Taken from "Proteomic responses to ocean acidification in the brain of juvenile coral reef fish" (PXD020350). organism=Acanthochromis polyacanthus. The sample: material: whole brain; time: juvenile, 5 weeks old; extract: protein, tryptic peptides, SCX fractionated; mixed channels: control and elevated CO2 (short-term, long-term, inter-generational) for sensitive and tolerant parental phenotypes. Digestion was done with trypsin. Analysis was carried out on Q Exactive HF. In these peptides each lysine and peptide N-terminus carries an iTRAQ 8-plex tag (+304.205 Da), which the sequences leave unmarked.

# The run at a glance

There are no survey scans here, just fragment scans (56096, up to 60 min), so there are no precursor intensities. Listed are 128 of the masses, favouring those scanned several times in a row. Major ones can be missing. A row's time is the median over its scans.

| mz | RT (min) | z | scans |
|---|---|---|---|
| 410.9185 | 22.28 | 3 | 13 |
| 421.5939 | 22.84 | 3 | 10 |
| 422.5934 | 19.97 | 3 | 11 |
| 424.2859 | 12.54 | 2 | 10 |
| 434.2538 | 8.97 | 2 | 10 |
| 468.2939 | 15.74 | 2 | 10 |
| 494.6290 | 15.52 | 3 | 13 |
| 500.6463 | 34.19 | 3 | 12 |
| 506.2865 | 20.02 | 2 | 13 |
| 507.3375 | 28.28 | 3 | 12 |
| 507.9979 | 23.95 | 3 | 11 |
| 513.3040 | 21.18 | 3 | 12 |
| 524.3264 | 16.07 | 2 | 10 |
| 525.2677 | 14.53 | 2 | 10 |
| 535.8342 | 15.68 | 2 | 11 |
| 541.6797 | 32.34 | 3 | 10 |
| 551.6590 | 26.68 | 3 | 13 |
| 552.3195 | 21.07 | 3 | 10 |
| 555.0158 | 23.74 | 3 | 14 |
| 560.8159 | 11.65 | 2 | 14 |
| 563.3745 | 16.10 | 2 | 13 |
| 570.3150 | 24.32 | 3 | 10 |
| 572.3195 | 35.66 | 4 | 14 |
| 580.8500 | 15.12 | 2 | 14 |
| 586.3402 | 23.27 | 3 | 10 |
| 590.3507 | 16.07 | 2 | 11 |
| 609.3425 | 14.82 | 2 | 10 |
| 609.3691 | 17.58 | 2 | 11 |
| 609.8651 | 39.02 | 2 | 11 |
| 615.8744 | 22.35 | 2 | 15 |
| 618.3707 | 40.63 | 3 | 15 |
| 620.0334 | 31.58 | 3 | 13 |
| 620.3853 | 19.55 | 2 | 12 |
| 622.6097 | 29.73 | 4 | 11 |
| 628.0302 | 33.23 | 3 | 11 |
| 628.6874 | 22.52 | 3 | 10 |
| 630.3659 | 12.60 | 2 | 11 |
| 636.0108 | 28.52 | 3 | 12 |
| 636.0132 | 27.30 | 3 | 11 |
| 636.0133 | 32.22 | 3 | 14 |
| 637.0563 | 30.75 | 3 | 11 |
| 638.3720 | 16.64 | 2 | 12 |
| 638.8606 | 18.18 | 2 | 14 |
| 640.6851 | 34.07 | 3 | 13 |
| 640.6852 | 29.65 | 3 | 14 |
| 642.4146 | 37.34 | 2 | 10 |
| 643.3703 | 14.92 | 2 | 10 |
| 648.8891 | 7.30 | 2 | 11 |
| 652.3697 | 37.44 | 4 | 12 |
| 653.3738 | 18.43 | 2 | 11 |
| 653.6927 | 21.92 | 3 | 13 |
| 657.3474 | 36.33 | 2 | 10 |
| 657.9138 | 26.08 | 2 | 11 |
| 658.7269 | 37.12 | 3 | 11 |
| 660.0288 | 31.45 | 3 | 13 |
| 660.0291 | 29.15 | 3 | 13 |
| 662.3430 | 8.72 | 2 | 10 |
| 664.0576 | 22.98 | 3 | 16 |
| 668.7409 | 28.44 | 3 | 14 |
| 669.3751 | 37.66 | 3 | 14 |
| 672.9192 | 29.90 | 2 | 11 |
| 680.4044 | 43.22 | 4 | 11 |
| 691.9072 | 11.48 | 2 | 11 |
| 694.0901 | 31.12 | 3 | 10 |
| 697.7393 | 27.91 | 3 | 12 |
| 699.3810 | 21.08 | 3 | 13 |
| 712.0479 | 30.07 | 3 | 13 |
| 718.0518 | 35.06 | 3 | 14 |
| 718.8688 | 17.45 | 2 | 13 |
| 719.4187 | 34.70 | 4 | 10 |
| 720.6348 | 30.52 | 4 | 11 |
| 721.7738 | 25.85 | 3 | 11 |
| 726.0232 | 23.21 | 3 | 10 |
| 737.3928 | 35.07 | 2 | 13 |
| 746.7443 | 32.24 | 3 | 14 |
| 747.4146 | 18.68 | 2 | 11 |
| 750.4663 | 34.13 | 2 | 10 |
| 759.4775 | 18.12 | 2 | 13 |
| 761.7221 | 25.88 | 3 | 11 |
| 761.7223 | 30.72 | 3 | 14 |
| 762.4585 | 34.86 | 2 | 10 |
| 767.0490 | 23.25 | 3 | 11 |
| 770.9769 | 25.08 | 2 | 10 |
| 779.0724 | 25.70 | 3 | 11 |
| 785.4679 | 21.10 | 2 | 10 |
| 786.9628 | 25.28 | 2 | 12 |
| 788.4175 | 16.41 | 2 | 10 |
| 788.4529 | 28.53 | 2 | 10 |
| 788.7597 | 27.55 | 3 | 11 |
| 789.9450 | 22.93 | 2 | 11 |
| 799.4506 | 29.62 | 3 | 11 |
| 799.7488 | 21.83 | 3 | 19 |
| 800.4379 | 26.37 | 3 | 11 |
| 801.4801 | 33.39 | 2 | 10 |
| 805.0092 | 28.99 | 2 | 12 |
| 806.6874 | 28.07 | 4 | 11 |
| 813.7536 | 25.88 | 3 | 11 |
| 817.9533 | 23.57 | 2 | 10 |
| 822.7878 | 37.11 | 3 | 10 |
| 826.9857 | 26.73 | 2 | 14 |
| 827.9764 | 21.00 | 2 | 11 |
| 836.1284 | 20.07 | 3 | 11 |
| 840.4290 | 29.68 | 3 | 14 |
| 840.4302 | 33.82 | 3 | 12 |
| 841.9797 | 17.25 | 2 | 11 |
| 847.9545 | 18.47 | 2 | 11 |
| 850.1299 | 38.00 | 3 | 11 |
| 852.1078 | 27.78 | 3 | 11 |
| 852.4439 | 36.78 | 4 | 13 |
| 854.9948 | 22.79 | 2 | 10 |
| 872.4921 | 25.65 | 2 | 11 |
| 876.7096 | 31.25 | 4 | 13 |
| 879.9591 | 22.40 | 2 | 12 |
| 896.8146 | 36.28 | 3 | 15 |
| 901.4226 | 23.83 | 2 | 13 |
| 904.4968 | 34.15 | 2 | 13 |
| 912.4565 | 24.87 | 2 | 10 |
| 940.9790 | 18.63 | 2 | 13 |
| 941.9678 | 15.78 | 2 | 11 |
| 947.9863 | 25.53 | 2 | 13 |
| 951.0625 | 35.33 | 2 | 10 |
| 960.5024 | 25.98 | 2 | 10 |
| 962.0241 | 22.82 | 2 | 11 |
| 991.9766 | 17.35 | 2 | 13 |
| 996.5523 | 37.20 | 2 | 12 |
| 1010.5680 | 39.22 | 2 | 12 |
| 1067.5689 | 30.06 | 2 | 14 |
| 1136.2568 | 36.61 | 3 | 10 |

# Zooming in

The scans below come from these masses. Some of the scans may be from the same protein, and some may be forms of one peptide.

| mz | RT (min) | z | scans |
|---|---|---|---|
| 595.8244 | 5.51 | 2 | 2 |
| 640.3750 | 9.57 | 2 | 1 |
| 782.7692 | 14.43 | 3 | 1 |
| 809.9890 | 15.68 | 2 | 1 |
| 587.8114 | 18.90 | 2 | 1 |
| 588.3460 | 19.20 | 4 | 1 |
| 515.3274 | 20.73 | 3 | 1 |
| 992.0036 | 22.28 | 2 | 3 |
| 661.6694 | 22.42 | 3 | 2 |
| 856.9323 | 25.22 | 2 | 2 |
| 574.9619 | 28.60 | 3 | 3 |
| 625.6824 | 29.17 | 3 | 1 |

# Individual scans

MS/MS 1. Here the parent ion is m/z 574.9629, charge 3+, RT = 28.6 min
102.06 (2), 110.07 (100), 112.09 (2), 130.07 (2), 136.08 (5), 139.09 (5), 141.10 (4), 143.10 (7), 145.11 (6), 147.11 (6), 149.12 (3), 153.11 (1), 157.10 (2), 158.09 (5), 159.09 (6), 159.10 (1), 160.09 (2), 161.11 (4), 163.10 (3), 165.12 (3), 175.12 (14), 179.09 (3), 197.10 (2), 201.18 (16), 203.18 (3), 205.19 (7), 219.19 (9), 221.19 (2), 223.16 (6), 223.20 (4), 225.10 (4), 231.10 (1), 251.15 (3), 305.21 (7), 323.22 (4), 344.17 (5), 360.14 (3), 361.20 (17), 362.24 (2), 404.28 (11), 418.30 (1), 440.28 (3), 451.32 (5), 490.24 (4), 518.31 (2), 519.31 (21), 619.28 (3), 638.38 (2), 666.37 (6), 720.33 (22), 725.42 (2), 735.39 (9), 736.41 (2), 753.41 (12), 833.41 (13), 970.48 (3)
Leading candidate: VDFSHITEEWR (very high, 99%)
Fragment matches:
- 175.12: y1 +R
- 361.20: y2 +W
- 490.24: y3 +E
- 619.28: y4 +E
- 720.33: y5 +T
- 833.41: y6 +I
- 404.28: b1 +V
- 519.31: b2 +D
- 666.37: b3 +F
- 753.41: b4 +S
- 158.09: y1-NH3
- 344.17: y2-NH3
- 735.39: b4-H2O
- 638.38: a3
- 725.42: a4
- 197.10: internal-SH-CO
- 223.16: internal-HI-CO
- 225.10: internal-SH
- 231.10: internal-TE
- 251.15: internal-HI
- 360.14: internal-TEE
- 102.06: immonium E
- 110.07: immonium H
- 112.09: immonium R-NH3
- 159.09: immonium W
- 305.21: cleaved tag

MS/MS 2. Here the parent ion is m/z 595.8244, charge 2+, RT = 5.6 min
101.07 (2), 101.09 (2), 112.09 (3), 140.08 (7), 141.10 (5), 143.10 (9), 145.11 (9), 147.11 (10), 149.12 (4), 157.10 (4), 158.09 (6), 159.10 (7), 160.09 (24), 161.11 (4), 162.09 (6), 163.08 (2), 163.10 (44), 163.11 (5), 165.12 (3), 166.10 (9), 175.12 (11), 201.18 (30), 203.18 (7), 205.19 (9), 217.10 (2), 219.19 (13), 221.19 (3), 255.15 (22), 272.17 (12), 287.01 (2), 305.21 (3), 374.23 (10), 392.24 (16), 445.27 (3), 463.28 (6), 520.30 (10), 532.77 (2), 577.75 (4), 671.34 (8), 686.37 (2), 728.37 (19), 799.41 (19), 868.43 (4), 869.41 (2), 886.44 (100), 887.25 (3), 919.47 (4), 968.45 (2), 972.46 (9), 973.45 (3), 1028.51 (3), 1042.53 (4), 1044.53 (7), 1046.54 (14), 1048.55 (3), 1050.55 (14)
Leading candidate: SAGPSSQPR (very high, 99%)
Fragment matches:
- 175.12: y1 +R
- 272.17: y2 +P
- 671.34: y6
- 728.37: y7 +G
- 799.41: y8 +A
- 392.24: b1 +S
- 463.28: b2 +A
- 520.30: b3 +G
- 919.47: b7
- 158.09: y1-NH3
- 255.15: y2-NH3
- 445.27: b2-H2O
- 686.37: b5-H2O
- 101.07: immonium Q
- 112.09: immonium R-NH3
- 305.21: cleaved tag

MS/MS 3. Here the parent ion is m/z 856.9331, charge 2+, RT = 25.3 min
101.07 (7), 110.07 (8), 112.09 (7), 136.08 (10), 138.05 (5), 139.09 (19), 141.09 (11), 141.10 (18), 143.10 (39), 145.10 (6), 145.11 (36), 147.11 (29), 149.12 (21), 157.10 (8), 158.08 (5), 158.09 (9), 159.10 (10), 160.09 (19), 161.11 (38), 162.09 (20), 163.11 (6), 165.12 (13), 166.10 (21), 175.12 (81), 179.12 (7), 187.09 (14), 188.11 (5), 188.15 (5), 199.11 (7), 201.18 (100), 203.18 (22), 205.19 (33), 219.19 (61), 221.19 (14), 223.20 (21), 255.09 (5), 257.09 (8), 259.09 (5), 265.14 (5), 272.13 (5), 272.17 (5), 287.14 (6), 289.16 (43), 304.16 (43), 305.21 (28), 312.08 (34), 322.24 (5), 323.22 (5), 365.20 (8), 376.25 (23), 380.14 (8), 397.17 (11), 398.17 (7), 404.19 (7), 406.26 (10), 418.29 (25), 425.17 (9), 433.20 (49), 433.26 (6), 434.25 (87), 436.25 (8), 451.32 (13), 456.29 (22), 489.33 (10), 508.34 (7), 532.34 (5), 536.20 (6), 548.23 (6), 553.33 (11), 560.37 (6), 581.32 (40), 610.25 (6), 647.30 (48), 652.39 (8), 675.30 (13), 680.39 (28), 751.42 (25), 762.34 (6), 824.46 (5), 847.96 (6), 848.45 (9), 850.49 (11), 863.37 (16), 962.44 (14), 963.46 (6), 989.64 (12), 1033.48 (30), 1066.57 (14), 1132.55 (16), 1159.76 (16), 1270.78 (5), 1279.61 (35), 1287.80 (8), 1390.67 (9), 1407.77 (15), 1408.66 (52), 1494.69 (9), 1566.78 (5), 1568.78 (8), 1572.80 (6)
Leading candidate: EFVAVTDVDEER (very high, 99%)
Fragment matches:
- 175.12: y1 +R
- 304.16: y2 +E
- 433.20: y3 +E
- 548.23: y4 +D
- 647.30: y5 +V
- 863.37: y7 +TD
- 962.44: y8 +V
- 1033.48: y9 +A
- 1132.55: y10 +V
- 1279.61: y11 +F
- 434.25: b1 +E
- 581.32: b2 +F
- 680.39: b3 +V
- 751.42: b4 +A
- 850.49: b5 +V
- 1066.57: b7 +TD
- 158.09: y1-NH3
- 287.14: y2-NH3
- 406.26: a1
- 553.33: a2
- 652.39: a3
- 112.09: immonium R-NH3
- 305.21: cleaved tag

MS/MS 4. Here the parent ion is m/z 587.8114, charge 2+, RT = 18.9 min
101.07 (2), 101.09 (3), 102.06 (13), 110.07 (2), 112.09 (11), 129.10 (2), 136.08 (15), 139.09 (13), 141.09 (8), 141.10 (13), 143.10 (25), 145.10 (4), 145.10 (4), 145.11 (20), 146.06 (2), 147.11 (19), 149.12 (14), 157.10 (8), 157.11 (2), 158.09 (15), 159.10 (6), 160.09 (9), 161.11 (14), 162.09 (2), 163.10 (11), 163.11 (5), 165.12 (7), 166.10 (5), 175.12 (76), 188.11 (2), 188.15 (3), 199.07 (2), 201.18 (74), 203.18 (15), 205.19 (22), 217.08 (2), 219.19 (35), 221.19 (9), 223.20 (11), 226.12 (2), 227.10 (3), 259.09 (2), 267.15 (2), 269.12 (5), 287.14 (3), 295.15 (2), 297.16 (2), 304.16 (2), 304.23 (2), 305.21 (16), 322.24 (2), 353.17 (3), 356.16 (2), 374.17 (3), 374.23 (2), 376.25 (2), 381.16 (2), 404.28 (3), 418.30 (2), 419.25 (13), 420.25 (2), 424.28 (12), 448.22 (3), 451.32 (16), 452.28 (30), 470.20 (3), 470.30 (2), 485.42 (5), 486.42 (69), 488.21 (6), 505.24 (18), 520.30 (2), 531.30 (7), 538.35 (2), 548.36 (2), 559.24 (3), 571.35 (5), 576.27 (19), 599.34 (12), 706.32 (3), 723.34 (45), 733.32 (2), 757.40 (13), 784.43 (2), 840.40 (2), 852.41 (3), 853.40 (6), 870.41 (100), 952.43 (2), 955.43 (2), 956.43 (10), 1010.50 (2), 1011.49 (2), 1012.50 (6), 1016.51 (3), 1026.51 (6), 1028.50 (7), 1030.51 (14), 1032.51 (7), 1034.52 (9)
Leading candidate: FFAGGSER (very high, 99%)
Fragment matches:
- 175.12: y1 +R
- 304.16: y2 +E
- 448.22: y4 +GS
- 505.24: y5 +G
- 576.27: y6 +A
- 723.34: y7 +F
- 452.28: b1 +F
- 599.34: b2 +F
- 784.43: b5 +AGG
- 157.11: y1-H2O
- 158.09: y1-NH3
- 287.14: y2-NH3
- 374.17: y3-NH3
- 488.21: y5-NH3
- 559.24: y6-NH3
- 706.32: y7-NH3
- 353.17: y7-H2O++
- 424.28: a1
- 571.35: a2
- 102.06: immonium E
- 112.09: immonium R-NH3

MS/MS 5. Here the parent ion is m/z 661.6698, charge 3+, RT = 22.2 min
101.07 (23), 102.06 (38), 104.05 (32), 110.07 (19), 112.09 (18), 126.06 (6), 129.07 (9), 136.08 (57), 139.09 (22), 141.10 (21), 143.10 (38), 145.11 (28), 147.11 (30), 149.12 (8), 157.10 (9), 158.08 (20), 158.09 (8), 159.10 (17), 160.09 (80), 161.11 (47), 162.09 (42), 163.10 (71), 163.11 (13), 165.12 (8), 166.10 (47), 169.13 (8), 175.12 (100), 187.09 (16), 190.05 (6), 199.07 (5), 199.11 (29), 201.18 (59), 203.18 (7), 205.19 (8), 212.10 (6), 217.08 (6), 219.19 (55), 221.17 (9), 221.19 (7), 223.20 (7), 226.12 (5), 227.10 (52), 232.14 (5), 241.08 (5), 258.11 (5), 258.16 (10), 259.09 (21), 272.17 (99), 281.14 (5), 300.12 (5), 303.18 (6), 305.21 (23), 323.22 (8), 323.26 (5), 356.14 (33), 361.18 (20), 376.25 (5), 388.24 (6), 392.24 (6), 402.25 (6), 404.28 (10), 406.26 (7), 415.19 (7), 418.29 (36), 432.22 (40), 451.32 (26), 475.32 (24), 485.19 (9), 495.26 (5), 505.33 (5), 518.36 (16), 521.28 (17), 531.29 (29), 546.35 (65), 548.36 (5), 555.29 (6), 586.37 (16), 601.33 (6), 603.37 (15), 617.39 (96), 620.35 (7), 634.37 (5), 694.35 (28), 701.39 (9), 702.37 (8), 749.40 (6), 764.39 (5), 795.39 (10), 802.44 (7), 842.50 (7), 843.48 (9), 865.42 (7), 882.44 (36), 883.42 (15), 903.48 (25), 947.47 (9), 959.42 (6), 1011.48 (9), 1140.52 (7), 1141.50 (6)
Leading candidate: LGAAPEEESTYVAGER (very high, 99%)
Fragment matches:
- 175.12: y1 +R
- 361.18: y3 +GE
- 432.22: y4 +A
- 531.29: y5 +V
- 694.35: y6 +Y
- 795.39: y7 +T
- 882.44: y8 +S
- 1011.48: y9 +E
- 1140.52: y10 +E
- 418.29: b1 +L
- 475.32: b2 +G
- 546.35: b3 +A
- 617.39: b4 +A
- 843.48: b6 +PE
- 158.09: y1-NH3
- 415.19: y4-NH3
- 865.42: y8-NH3
- 518.36: a3
- 258.11: internal-AGE
- 356.14: internal-PEE
- 485.19: internal-PEEE
- 102.06: immonium E
- 112.09: immonium R-NH3
- 136.08: immonium Y
- 305.21: cleaved tag

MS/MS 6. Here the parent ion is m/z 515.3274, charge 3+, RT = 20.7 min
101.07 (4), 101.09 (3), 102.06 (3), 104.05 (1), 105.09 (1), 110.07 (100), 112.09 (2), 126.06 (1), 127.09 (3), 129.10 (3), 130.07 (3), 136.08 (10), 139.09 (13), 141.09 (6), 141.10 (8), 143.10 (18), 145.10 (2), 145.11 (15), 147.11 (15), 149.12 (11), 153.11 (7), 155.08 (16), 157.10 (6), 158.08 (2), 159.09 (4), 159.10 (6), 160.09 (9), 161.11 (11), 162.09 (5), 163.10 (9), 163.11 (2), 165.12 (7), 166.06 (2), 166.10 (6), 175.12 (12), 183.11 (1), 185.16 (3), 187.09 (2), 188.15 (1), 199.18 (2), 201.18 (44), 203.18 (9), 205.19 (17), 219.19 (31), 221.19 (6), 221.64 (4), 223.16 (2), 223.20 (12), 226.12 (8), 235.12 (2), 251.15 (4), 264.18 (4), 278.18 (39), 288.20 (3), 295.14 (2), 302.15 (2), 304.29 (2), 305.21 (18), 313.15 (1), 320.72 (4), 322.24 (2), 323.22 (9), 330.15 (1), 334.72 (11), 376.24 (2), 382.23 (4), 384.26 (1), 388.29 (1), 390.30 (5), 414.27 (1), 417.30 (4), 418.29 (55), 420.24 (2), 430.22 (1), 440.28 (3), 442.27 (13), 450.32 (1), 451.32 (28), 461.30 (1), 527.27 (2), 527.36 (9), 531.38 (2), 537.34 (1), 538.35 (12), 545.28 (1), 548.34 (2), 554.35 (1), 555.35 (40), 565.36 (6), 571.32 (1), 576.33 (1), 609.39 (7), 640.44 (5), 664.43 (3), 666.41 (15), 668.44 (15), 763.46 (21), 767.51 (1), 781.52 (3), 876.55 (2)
Leading candidate: LHLLPGASK (high, 90%)
Fragment matches:
- 451.32: y1 +K
- 538.35: y2 +S
- 609.39: y3 +A
- 666.41: y4 +G
- 763.46: y5 +P
- 382.23: y5++
- 418.29: b1 +L
- 555.35: b2 +H
- 278.18: b2++
- 668.44: b3 +L
- 334.72: b3++
- 781.52: b4 +L
- 537.34: b2-H2O
- 390.30: a1
- 527.36: a2
- 640.44: a3
- 127.09: internal-PG-CO
- 155.08: internal-PG
- 223.16: internal-HL-CO
- 226.12: internal-PGA
- 251.15: internal-HL
- 313.15: internal-PGAS
- 110.07: immonium H
- 305.21: cleaved tag

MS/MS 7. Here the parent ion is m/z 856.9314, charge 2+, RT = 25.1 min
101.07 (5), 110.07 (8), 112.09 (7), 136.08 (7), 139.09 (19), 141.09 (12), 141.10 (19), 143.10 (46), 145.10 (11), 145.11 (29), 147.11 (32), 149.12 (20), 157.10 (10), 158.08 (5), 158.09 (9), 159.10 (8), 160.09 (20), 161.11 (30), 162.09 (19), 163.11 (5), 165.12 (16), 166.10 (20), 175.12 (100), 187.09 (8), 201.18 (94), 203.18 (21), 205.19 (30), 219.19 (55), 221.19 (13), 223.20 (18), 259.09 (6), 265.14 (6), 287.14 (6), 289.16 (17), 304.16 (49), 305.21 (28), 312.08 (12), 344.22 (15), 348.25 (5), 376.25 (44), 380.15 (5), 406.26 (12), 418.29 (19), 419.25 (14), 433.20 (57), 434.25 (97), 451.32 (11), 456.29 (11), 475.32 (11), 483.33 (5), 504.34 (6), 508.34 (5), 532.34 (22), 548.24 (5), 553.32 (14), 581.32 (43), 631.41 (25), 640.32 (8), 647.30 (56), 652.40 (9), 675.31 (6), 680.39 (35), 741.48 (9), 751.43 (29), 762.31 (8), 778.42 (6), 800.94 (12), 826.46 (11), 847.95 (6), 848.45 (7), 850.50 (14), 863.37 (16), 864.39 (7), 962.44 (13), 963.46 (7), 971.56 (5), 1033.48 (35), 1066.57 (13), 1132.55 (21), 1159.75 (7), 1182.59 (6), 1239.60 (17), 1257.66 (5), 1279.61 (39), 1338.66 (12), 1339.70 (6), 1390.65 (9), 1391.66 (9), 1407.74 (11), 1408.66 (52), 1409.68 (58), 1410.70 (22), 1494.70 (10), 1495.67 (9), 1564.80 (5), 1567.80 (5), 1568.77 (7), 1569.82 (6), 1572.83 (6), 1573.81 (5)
Same precursor as scan 3 and at about the same time. Recurring here: scan 3's y3, y4, y5, y7, y8, y9, y10 and y11.
Leading candidate: EFVAVTDVDEER (very high, 99%)
Fragment matches:
- 175.12: y1 +R
- 304.16: y2 +E
- 433.20: y3 +E
- 548.24: y4 +D
- 647.30: y5 +V
- 863.37: y7 +TD
- 962.44: y8 +V
- 1033.48: y9 +A
- 1132.55: y10 +V
- 1279.61: y11 +F
- 434.25: b1 +E
- 581.32: b2 +F
- 680.39: b3 +V
- 751.43: b4 +A
- 850.50: b5 +V
- 1066.57: b7 +TD
- 158.09: y1-NH3
- 287.14: y2-NH3
- 406.26: a1
- 553.32: a2
- 652.40: a3
- 112.09: immonium R-NH3

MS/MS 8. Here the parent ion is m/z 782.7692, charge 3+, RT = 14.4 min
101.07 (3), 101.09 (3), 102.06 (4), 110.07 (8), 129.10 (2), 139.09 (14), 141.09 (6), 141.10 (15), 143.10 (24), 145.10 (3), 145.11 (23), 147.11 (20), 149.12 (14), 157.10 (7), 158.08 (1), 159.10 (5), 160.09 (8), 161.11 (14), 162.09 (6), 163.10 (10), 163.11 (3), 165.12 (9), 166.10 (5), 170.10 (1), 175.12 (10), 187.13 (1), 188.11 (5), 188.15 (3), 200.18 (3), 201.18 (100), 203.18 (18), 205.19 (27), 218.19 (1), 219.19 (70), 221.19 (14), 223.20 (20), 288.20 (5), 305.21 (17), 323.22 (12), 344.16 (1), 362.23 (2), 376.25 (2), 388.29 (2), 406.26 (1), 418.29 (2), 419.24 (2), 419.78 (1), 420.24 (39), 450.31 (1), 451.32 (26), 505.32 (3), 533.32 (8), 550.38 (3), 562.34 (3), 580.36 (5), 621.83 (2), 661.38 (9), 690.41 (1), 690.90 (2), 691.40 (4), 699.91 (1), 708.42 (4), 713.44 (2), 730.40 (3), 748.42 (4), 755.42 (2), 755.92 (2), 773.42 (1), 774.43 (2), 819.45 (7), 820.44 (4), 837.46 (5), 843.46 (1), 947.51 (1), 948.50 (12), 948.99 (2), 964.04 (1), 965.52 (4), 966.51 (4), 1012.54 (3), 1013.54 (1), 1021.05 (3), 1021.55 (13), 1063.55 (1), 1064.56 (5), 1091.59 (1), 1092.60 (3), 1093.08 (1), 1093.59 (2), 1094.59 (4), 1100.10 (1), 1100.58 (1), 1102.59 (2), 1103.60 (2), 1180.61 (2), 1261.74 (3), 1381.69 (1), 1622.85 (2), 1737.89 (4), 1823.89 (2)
Leading candidate: DLQSAEKEEQEK (very high, 99%)
Fragment matches:
- 451.32: y1 +K
- 580.36: y2 +E
- 708.42: y3 +Q
- 837.46: y4 +E
- 419.24: y4++
- 966.51: y5 +E
- 699.91: y6++ +K
- 843.46: y9++ +SAE
- 964.04: y11++ +LQ
- 420.24: b1 +D
- 533.32: b2 +L
- 661.38: b3 +Q
- 748.42: b4 +S
- 819.45: b5 +A
- 948.50: b6 +E
- 690.90: b7++ +K
- 755.42: b8++ +E
- 562.34: y2-H2O
- 690.41: y3-H2O
- 691.40: y3-NH3
- 820.44: y4-NH3
- 755.92: y7-NH3++
- 730.40: b4-H2O
- 505.32: a2
- 101.07: immonium Q
- 102.06: immonium E

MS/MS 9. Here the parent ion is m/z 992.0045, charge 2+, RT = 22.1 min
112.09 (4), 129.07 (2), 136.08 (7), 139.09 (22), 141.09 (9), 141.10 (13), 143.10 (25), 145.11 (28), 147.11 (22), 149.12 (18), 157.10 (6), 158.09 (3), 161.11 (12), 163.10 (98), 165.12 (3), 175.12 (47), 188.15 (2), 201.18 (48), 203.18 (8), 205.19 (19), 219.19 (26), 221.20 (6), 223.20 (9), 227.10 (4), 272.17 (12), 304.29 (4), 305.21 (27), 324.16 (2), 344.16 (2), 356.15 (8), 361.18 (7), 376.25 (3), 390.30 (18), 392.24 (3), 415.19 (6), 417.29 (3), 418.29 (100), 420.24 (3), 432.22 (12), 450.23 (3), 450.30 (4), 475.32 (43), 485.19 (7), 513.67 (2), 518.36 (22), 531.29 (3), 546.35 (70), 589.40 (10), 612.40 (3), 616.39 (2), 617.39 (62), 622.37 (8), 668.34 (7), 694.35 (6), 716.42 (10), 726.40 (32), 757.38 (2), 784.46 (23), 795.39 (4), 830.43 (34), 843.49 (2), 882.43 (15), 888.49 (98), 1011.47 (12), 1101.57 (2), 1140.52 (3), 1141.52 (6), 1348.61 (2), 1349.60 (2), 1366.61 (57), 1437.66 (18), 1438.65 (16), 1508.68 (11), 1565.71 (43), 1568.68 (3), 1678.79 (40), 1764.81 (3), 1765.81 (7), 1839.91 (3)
Same neutral mass as scan 5, at another charge and at about the same time. Shared peaks include scan 5's y3, y4, y5, y6, y7, y8, y9 and y10.
Leading candidate: LGAAPEEESTYVAGER (very high, 99%)
Fragment matches:
- 175.12: y1 +R
- 361.18: y3 +GE
- 432.22: y4 +A
- 531.29: y5 +V
- 694.35: y6 +Y
- 795.39: y7 +T
- 882.43: y8 +S
- 1011.47: y9 +E
- 1140.52: y10 +E
- 1366.61: y12 +PE
- 1437.66: y13 +A
- 1508.68: y14 +A
- 1565.71: y15 +G
- 418.29: b1 +L
- 475.32: b2 +G
- 546.35: b3 +A
- 617.39: b4 +A
- 843.49: b6 +PE
- 1101.57: b8 +EE
- 158.09: y1-NH3
- 344.16: y3-NH3
- 415.19: y4-NH3
- 1348.61: y12-H2O
- 1349.60: y12-NH3
- 390.30: a1
- 518.36: a3
- 589.40: a4
- 129.07: internal-GA
- 227.10: internal-PE
- 356.15: internal-PEE
- 485.19: internal-PEEE
- 112.09: immonium R-NH3
- 136.08: immonium Y
- 305.21: cleaved tag

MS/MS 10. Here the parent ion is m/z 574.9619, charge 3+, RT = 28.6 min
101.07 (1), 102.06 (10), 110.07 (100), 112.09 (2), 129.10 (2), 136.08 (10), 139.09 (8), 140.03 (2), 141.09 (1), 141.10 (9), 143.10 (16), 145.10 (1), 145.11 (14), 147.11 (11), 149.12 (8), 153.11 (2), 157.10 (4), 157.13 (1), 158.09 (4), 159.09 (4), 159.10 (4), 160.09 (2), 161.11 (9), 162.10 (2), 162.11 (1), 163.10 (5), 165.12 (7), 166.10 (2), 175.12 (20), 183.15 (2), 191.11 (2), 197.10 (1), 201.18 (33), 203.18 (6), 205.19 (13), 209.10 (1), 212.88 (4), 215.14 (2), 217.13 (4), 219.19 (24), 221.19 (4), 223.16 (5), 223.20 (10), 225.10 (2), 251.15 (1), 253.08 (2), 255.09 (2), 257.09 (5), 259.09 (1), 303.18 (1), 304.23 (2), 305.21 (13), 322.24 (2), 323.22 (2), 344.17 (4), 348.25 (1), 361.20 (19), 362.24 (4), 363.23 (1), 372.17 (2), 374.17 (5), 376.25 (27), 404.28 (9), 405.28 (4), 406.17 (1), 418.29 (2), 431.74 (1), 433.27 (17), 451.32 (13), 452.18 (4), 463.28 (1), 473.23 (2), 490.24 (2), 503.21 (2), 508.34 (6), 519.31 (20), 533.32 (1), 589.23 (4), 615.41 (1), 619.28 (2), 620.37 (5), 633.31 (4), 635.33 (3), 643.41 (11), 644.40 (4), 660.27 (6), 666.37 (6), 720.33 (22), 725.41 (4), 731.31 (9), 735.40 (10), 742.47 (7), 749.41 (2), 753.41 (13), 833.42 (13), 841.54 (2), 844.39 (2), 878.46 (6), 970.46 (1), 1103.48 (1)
Same precursor as scan 1 and at about the same time. The peaks in common include scan 1's b3, b4, y1, y2, y3, y4, y5 and y6.
Leading candidate: VDFSHITEEWR (very high, 99%)
Fragment matches:
- 175.12: y1 +R
- 361.20: y2 +W
- 490.24: y3 +E
- 619.28: y4 +E
- 720.33: y5 +T
- 833.42: y6 +I
- 970.46: y7 +H
- 404.28: b1 +V
- 519.31: b2 +D
- 666.37: b3 +F
- 753.41: b4 +S
- 158.09: y1-NH3
- 344.17: y2-NH3
- 735.40: b4-H2O
- 725.41: a4
- 372.17: internal-FSH
- 102.06: immonium E
- 110.07: immonium H
- 112.09: immonium R-NH3
- 159.09: immonium W
- 305.21: cleaved tag

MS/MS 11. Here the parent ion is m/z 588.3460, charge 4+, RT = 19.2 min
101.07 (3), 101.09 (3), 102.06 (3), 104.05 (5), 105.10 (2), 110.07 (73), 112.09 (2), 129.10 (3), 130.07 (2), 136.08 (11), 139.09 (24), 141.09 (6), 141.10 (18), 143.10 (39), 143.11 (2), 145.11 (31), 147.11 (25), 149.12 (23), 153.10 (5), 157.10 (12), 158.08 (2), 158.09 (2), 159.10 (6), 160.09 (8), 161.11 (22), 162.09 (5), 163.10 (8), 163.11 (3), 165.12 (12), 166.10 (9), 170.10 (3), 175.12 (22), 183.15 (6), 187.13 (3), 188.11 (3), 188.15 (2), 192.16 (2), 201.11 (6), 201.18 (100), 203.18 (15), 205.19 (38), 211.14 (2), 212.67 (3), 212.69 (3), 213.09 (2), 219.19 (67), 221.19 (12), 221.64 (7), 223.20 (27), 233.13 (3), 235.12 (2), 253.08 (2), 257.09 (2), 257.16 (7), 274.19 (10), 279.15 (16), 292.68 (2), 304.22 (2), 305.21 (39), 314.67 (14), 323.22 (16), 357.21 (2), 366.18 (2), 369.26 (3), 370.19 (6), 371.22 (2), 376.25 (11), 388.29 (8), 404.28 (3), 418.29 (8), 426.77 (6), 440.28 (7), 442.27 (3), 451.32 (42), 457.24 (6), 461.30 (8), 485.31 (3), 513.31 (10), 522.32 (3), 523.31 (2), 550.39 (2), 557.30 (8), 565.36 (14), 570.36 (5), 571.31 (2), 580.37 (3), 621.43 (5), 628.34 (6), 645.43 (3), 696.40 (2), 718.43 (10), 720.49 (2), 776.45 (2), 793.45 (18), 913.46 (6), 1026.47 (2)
Leading candidate: HDAIGDIKVPMNK (very high, 99%)
Fragment matches:
- 451.32: y1 +K
- 565.36: y2 +N
- 696.40: y3 +M
- 793.45: y4 +P
- 442.27: b1 +H
- 221.64: b1++
- 557.30: b2 +D
- 279.15: b2++
- 628.34: b3 +A
- 314.67: b3++
- 371.22: b4++ +I
- 913.46: b6 +GD
- 457.24: b6++
- 718.43: internal-GDIK
- 104.05: immonium M
- 110.07: immonium H
- 305.21: cleaved tag

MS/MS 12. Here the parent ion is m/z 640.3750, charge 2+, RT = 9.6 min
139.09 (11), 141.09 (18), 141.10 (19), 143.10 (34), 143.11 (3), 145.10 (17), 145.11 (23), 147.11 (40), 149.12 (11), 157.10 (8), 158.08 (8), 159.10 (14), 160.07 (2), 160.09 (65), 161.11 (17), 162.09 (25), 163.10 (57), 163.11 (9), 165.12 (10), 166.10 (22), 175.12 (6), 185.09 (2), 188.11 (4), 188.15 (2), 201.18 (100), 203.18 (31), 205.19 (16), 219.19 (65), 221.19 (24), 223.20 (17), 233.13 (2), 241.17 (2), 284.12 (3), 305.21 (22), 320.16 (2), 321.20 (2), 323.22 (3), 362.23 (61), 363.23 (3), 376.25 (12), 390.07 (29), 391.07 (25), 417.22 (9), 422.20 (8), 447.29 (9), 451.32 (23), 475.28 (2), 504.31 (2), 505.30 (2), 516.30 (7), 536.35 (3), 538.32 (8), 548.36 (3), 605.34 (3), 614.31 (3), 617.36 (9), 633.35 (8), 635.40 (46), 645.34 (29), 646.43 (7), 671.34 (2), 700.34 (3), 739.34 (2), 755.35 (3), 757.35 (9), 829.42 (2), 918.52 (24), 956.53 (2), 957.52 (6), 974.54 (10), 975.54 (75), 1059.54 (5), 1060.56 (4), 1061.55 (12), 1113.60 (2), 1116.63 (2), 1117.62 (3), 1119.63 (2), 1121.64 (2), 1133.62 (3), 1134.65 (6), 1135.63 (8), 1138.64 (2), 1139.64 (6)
Leading candidate: GPGEPSK (high, 85%)
Fragment matches:
- 451.32: y1 +K
- 635.40: y3 +PS
- 918.52: y6 +PGE
- 362.23: b1 +G
- 516.30: b3 +PG
- 645.34: b4 +E
- 829.42: b6 +PS
- 305.21: cleaved tag

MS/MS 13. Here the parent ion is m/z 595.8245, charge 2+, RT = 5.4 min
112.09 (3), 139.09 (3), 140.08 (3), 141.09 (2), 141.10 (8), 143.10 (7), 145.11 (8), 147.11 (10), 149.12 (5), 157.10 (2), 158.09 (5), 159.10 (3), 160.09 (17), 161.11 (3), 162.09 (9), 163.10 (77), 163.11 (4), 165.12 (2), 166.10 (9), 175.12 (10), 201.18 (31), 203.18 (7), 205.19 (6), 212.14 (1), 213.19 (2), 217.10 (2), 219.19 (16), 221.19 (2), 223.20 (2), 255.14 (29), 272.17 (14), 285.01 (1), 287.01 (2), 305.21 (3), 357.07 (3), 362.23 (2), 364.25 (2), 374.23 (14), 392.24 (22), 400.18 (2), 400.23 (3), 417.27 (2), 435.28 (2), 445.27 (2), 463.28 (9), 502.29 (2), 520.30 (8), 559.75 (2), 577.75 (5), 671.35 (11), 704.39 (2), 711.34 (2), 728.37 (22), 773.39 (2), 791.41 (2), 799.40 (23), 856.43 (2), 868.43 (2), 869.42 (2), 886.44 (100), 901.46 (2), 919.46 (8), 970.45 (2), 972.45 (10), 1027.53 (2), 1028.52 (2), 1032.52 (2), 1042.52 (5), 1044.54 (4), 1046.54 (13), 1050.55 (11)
The same precursor as scan 2 and at about the same time. Shared peaks include scan 2's b2, b3, b7, y1, y2, y6, y7 and y8.
Leading candidate: SAGPSSQPR (very high, 99%)
Fragment matches:
- 175.12: y1 +R
- 272.17: y2 +P
- 400.23: y3 +Q
- 671.35: y6 +PSS
- 728.37: y7 +G
- 799.40: y8 +A
- 392.24: b1 +S
- 463.28: b2 +A
- 520.30: b3 +G
- 704.39: b5 +PS
- 791.41: b6 +S
- 919.46: b7 +Q
- 158.09: y1-NH3
- 255.14: y2-NH3
- 711.34: y7-NH3
- 445.27: b2-H2O
- 502.29: b3-H2O
- 901.46: b7-H2O
- 364.25: a1
- 435.28: a2
- 400.18: internal-PSSQ
- 112.09: immonium R-NH3
- 305.21: cleaved tag

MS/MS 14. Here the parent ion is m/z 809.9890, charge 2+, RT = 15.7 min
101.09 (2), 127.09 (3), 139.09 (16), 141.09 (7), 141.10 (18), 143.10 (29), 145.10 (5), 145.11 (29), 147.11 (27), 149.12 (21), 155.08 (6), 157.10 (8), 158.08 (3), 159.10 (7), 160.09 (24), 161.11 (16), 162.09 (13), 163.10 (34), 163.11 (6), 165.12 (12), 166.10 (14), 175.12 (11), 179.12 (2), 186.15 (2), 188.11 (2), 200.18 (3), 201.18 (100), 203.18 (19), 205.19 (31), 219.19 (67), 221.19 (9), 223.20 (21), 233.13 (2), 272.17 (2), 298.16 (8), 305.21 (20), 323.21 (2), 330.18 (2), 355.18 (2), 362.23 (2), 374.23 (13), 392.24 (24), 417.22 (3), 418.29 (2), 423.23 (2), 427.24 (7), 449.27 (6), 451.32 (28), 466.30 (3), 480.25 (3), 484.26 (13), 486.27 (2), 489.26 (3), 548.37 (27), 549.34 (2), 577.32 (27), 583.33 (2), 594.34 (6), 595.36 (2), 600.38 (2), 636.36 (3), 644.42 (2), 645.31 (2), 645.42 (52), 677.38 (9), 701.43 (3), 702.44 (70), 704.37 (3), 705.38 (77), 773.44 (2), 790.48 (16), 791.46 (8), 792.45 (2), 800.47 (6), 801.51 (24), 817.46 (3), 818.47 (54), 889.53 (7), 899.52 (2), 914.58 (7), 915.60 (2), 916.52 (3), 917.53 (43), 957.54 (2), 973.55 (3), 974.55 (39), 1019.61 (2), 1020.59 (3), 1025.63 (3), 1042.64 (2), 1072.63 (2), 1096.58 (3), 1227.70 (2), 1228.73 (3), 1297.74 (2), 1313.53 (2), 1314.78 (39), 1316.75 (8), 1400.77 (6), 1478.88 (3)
Leading candidate: SGQQIVGPPK (very high, 99%)
Fragment matches:
- 451.32: y1 +K
- 548.37: y2 +P
- 645.42: y3 +P
- 702.44: y4 +G
- 801.51: y5 +V
- 392.24: b1 +S
- 449.27: b2 +G
- 577.32: b3 +Q
- 705.38: b4 +Q
- 818.47: b5 +I
- 917.53: b6 +V
- 974.55: b7 +G
- 1025.63: y7-NH3
- 899.52: b6-H2O
- 677.38: a4
- 790.48: a5
- 889.53: a6
- 305.21: cleaved tag

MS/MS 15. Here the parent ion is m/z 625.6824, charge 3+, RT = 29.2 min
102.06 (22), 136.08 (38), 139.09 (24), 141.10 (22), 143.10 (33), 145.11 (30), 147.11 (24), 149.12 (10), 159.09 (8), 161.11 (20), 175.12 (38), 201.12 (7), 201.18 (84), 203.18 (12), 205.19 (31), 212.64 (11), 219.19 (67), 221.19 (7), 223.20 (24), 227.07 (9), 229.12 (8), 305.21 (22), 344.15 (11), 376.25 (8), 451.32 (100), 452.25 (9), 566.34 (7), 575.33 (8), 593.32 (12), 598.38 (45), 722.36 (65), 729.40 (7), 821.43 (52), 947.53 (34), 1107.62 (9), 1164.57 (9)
Leading candidate: SSNEVVEDLFK (very high, 99%)
Fragment matches:
- 451.32: y1 +K
- 598.38: y2 +F
- 593.32: b3 +SSN
- 722.36: b4 +E
- 821.43: b5 +V
- 1164.57: b8 +VED
- 344.15: internal-VED
- 102.06: immonium E
- 305.21: cleaved tag

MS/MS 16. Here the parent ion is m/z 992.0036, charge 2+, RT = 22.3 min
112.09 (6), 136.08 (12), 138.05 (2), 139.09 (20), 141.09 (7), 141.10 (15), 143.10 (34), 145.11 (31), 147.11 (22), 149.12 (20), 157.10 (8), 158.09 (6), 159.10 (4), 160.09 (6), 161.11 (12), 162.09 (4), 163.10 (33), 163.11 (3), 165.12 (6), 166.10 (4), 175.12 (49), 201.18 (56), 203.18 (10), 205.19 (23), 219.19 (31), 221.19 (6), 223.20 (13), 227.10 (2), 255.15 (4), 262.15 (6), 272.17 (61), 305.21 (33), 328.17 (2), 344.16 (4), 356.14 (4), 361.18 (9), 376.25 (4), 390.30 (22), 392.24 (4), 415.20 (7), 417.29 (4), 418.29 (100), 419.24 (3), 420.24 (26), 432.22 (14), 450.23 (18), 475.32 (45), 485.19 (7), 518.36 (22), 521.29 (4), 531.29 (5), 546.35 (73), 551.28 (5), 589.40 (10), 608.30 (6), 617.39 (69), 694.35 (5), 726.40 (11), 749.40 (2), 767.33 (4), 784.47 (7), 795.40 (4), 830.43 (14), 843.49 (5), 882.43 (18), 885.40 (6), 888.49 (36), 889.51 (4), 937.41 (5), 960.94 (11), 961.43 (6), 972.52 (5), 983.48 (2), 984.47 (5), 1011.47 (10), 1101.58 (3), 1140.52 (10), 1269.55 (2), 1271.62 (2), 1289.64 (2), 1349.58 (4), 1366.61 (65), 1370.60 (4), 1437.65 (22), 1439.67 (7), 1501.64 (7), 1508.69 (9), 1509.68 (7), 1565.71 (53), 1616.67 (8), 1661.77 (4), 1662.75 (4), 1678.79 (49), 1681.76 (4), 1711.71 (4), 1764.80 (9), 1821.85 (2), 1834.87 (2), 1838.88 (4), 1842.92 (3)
The same precursor as scan 9 and at about the same time. The peaks in common include that scan's y7, y8, y9, y10, y12, y13, y14 and y15.
Leading candidate: LGAAPEEESTYVAGER (very high, 99%)
Fragment matches:
- 175.12: y1 +R
- 361.18: y3 +GE
- 432.22: y4 +A
- 531.29: y5 +V
- 694.35: y6 +Y
- 795.40: y7 +T
- 882.43: y8 +S
- 1011.47: y9 +E
- 1140.52: y10 +E
- 1269.55: y11 +E
- 1366.61: y12 +P
- 1437.65: y13 +A
- 1508.69: y14 +A
- 1565.71: y15 +G
- 418.29: b1 +L
- 475.32: b2 +G
- 546.35: b3 +A
- 617.39: b4 +A
- 843.49: b6 +PE
- 972.52: b7 +E
- 1101.58: b8 +E
- 1289.64: b10 +ST
- 158.09: y1-NH3
- 344.16: y3-NH3
- 415.20: y4-NH3
- 1349.58: y12-NH3
- 390.30: a1
- 518.36: a3
- 589.40: a4
- 983.48: prec-NH3++
- 227.10: internal-PE
- 356.14: internal-PEE
- 485.19: internal-PEEE
- 112.09: immonium R-NH3
- 136.08: immonium Y
Probably mixed in: DMGYNVSM(ox)MADSTSR, 2+, precursor 992.94. Ions: y2 262.15, y4 450.23, b2 551.28, y7 767.33, b5 885.40, b6 984.47

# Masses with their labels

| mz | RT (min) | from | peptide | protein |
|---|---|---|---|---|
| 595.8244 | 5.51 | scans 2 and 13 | SAGPSSQPR | NSFL1 cofactor p47 (A0A3Q1GJU4) |
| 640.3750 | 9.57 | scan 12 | GPGEPSK | NSFL1 cofactor p47 (A0A3Q1GJU4) |
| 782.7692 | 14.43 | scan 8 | DLQSAEKEEQEK | Synaptotagmin (A0A3Q1FCZ5) |
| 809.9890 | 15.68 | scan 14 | SGQQIVGPPK | NSFL1 cofactor p47 (A0A3Q1GJU4) |
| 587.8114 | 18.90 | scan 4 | FFAGGSER | NSFL1 cofactor p47 (A0A3Q1GJU4) |
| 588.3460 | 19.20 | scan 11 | HDAIGDIKVPMNK | Synaptotagmin (A0A3Q1FCZ5) |
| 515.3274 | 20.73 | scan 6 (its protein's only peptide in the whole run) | LHLLPGASK | Double C2-like domains, gamma (A0A3Q1G9M9) (rests on one peptide) |
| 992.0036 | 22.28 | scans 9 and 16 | LGAAPEEESTYVAGER | NSFL1 cofactor p47 (A0A3Q1GJU4) |
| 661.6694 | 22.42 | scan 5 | LGAAPEEESTYVAGER | NSFL1 cofactor p47 (A0A3Q1GJU4) |
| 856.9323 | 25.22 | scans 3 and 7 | EFVAVTDVDEER | NSFL1 cofactor p47 (A0A3Q1GJU4) |
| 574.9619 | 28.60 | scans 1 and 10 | VDFSHITEEWR | Synaptotagmin (A0A3Q1FCZ5) |
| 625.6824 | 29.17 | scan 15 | SSNEVVEDLFK | NSFL1 cofactor p47 (A0A3Q1GJU4) |

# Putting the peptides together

- Scans 1, 8, 10 and 11: 3 peptides of Synaptotagmin (A0A3Q1FCZ5). These scans cover residues 233-268 of its 417 residues.
- Scans 2, 3, 4, 5, 7, 9, 12, 13, 14, 15 and 16: 7 peptides of NSFL1 cofactor p47 (A0A3Q1GJU4). These scans cover residues 10-21, 64-72, 95-112, 115-125, 141-147 and 158-173 of its 374 residues.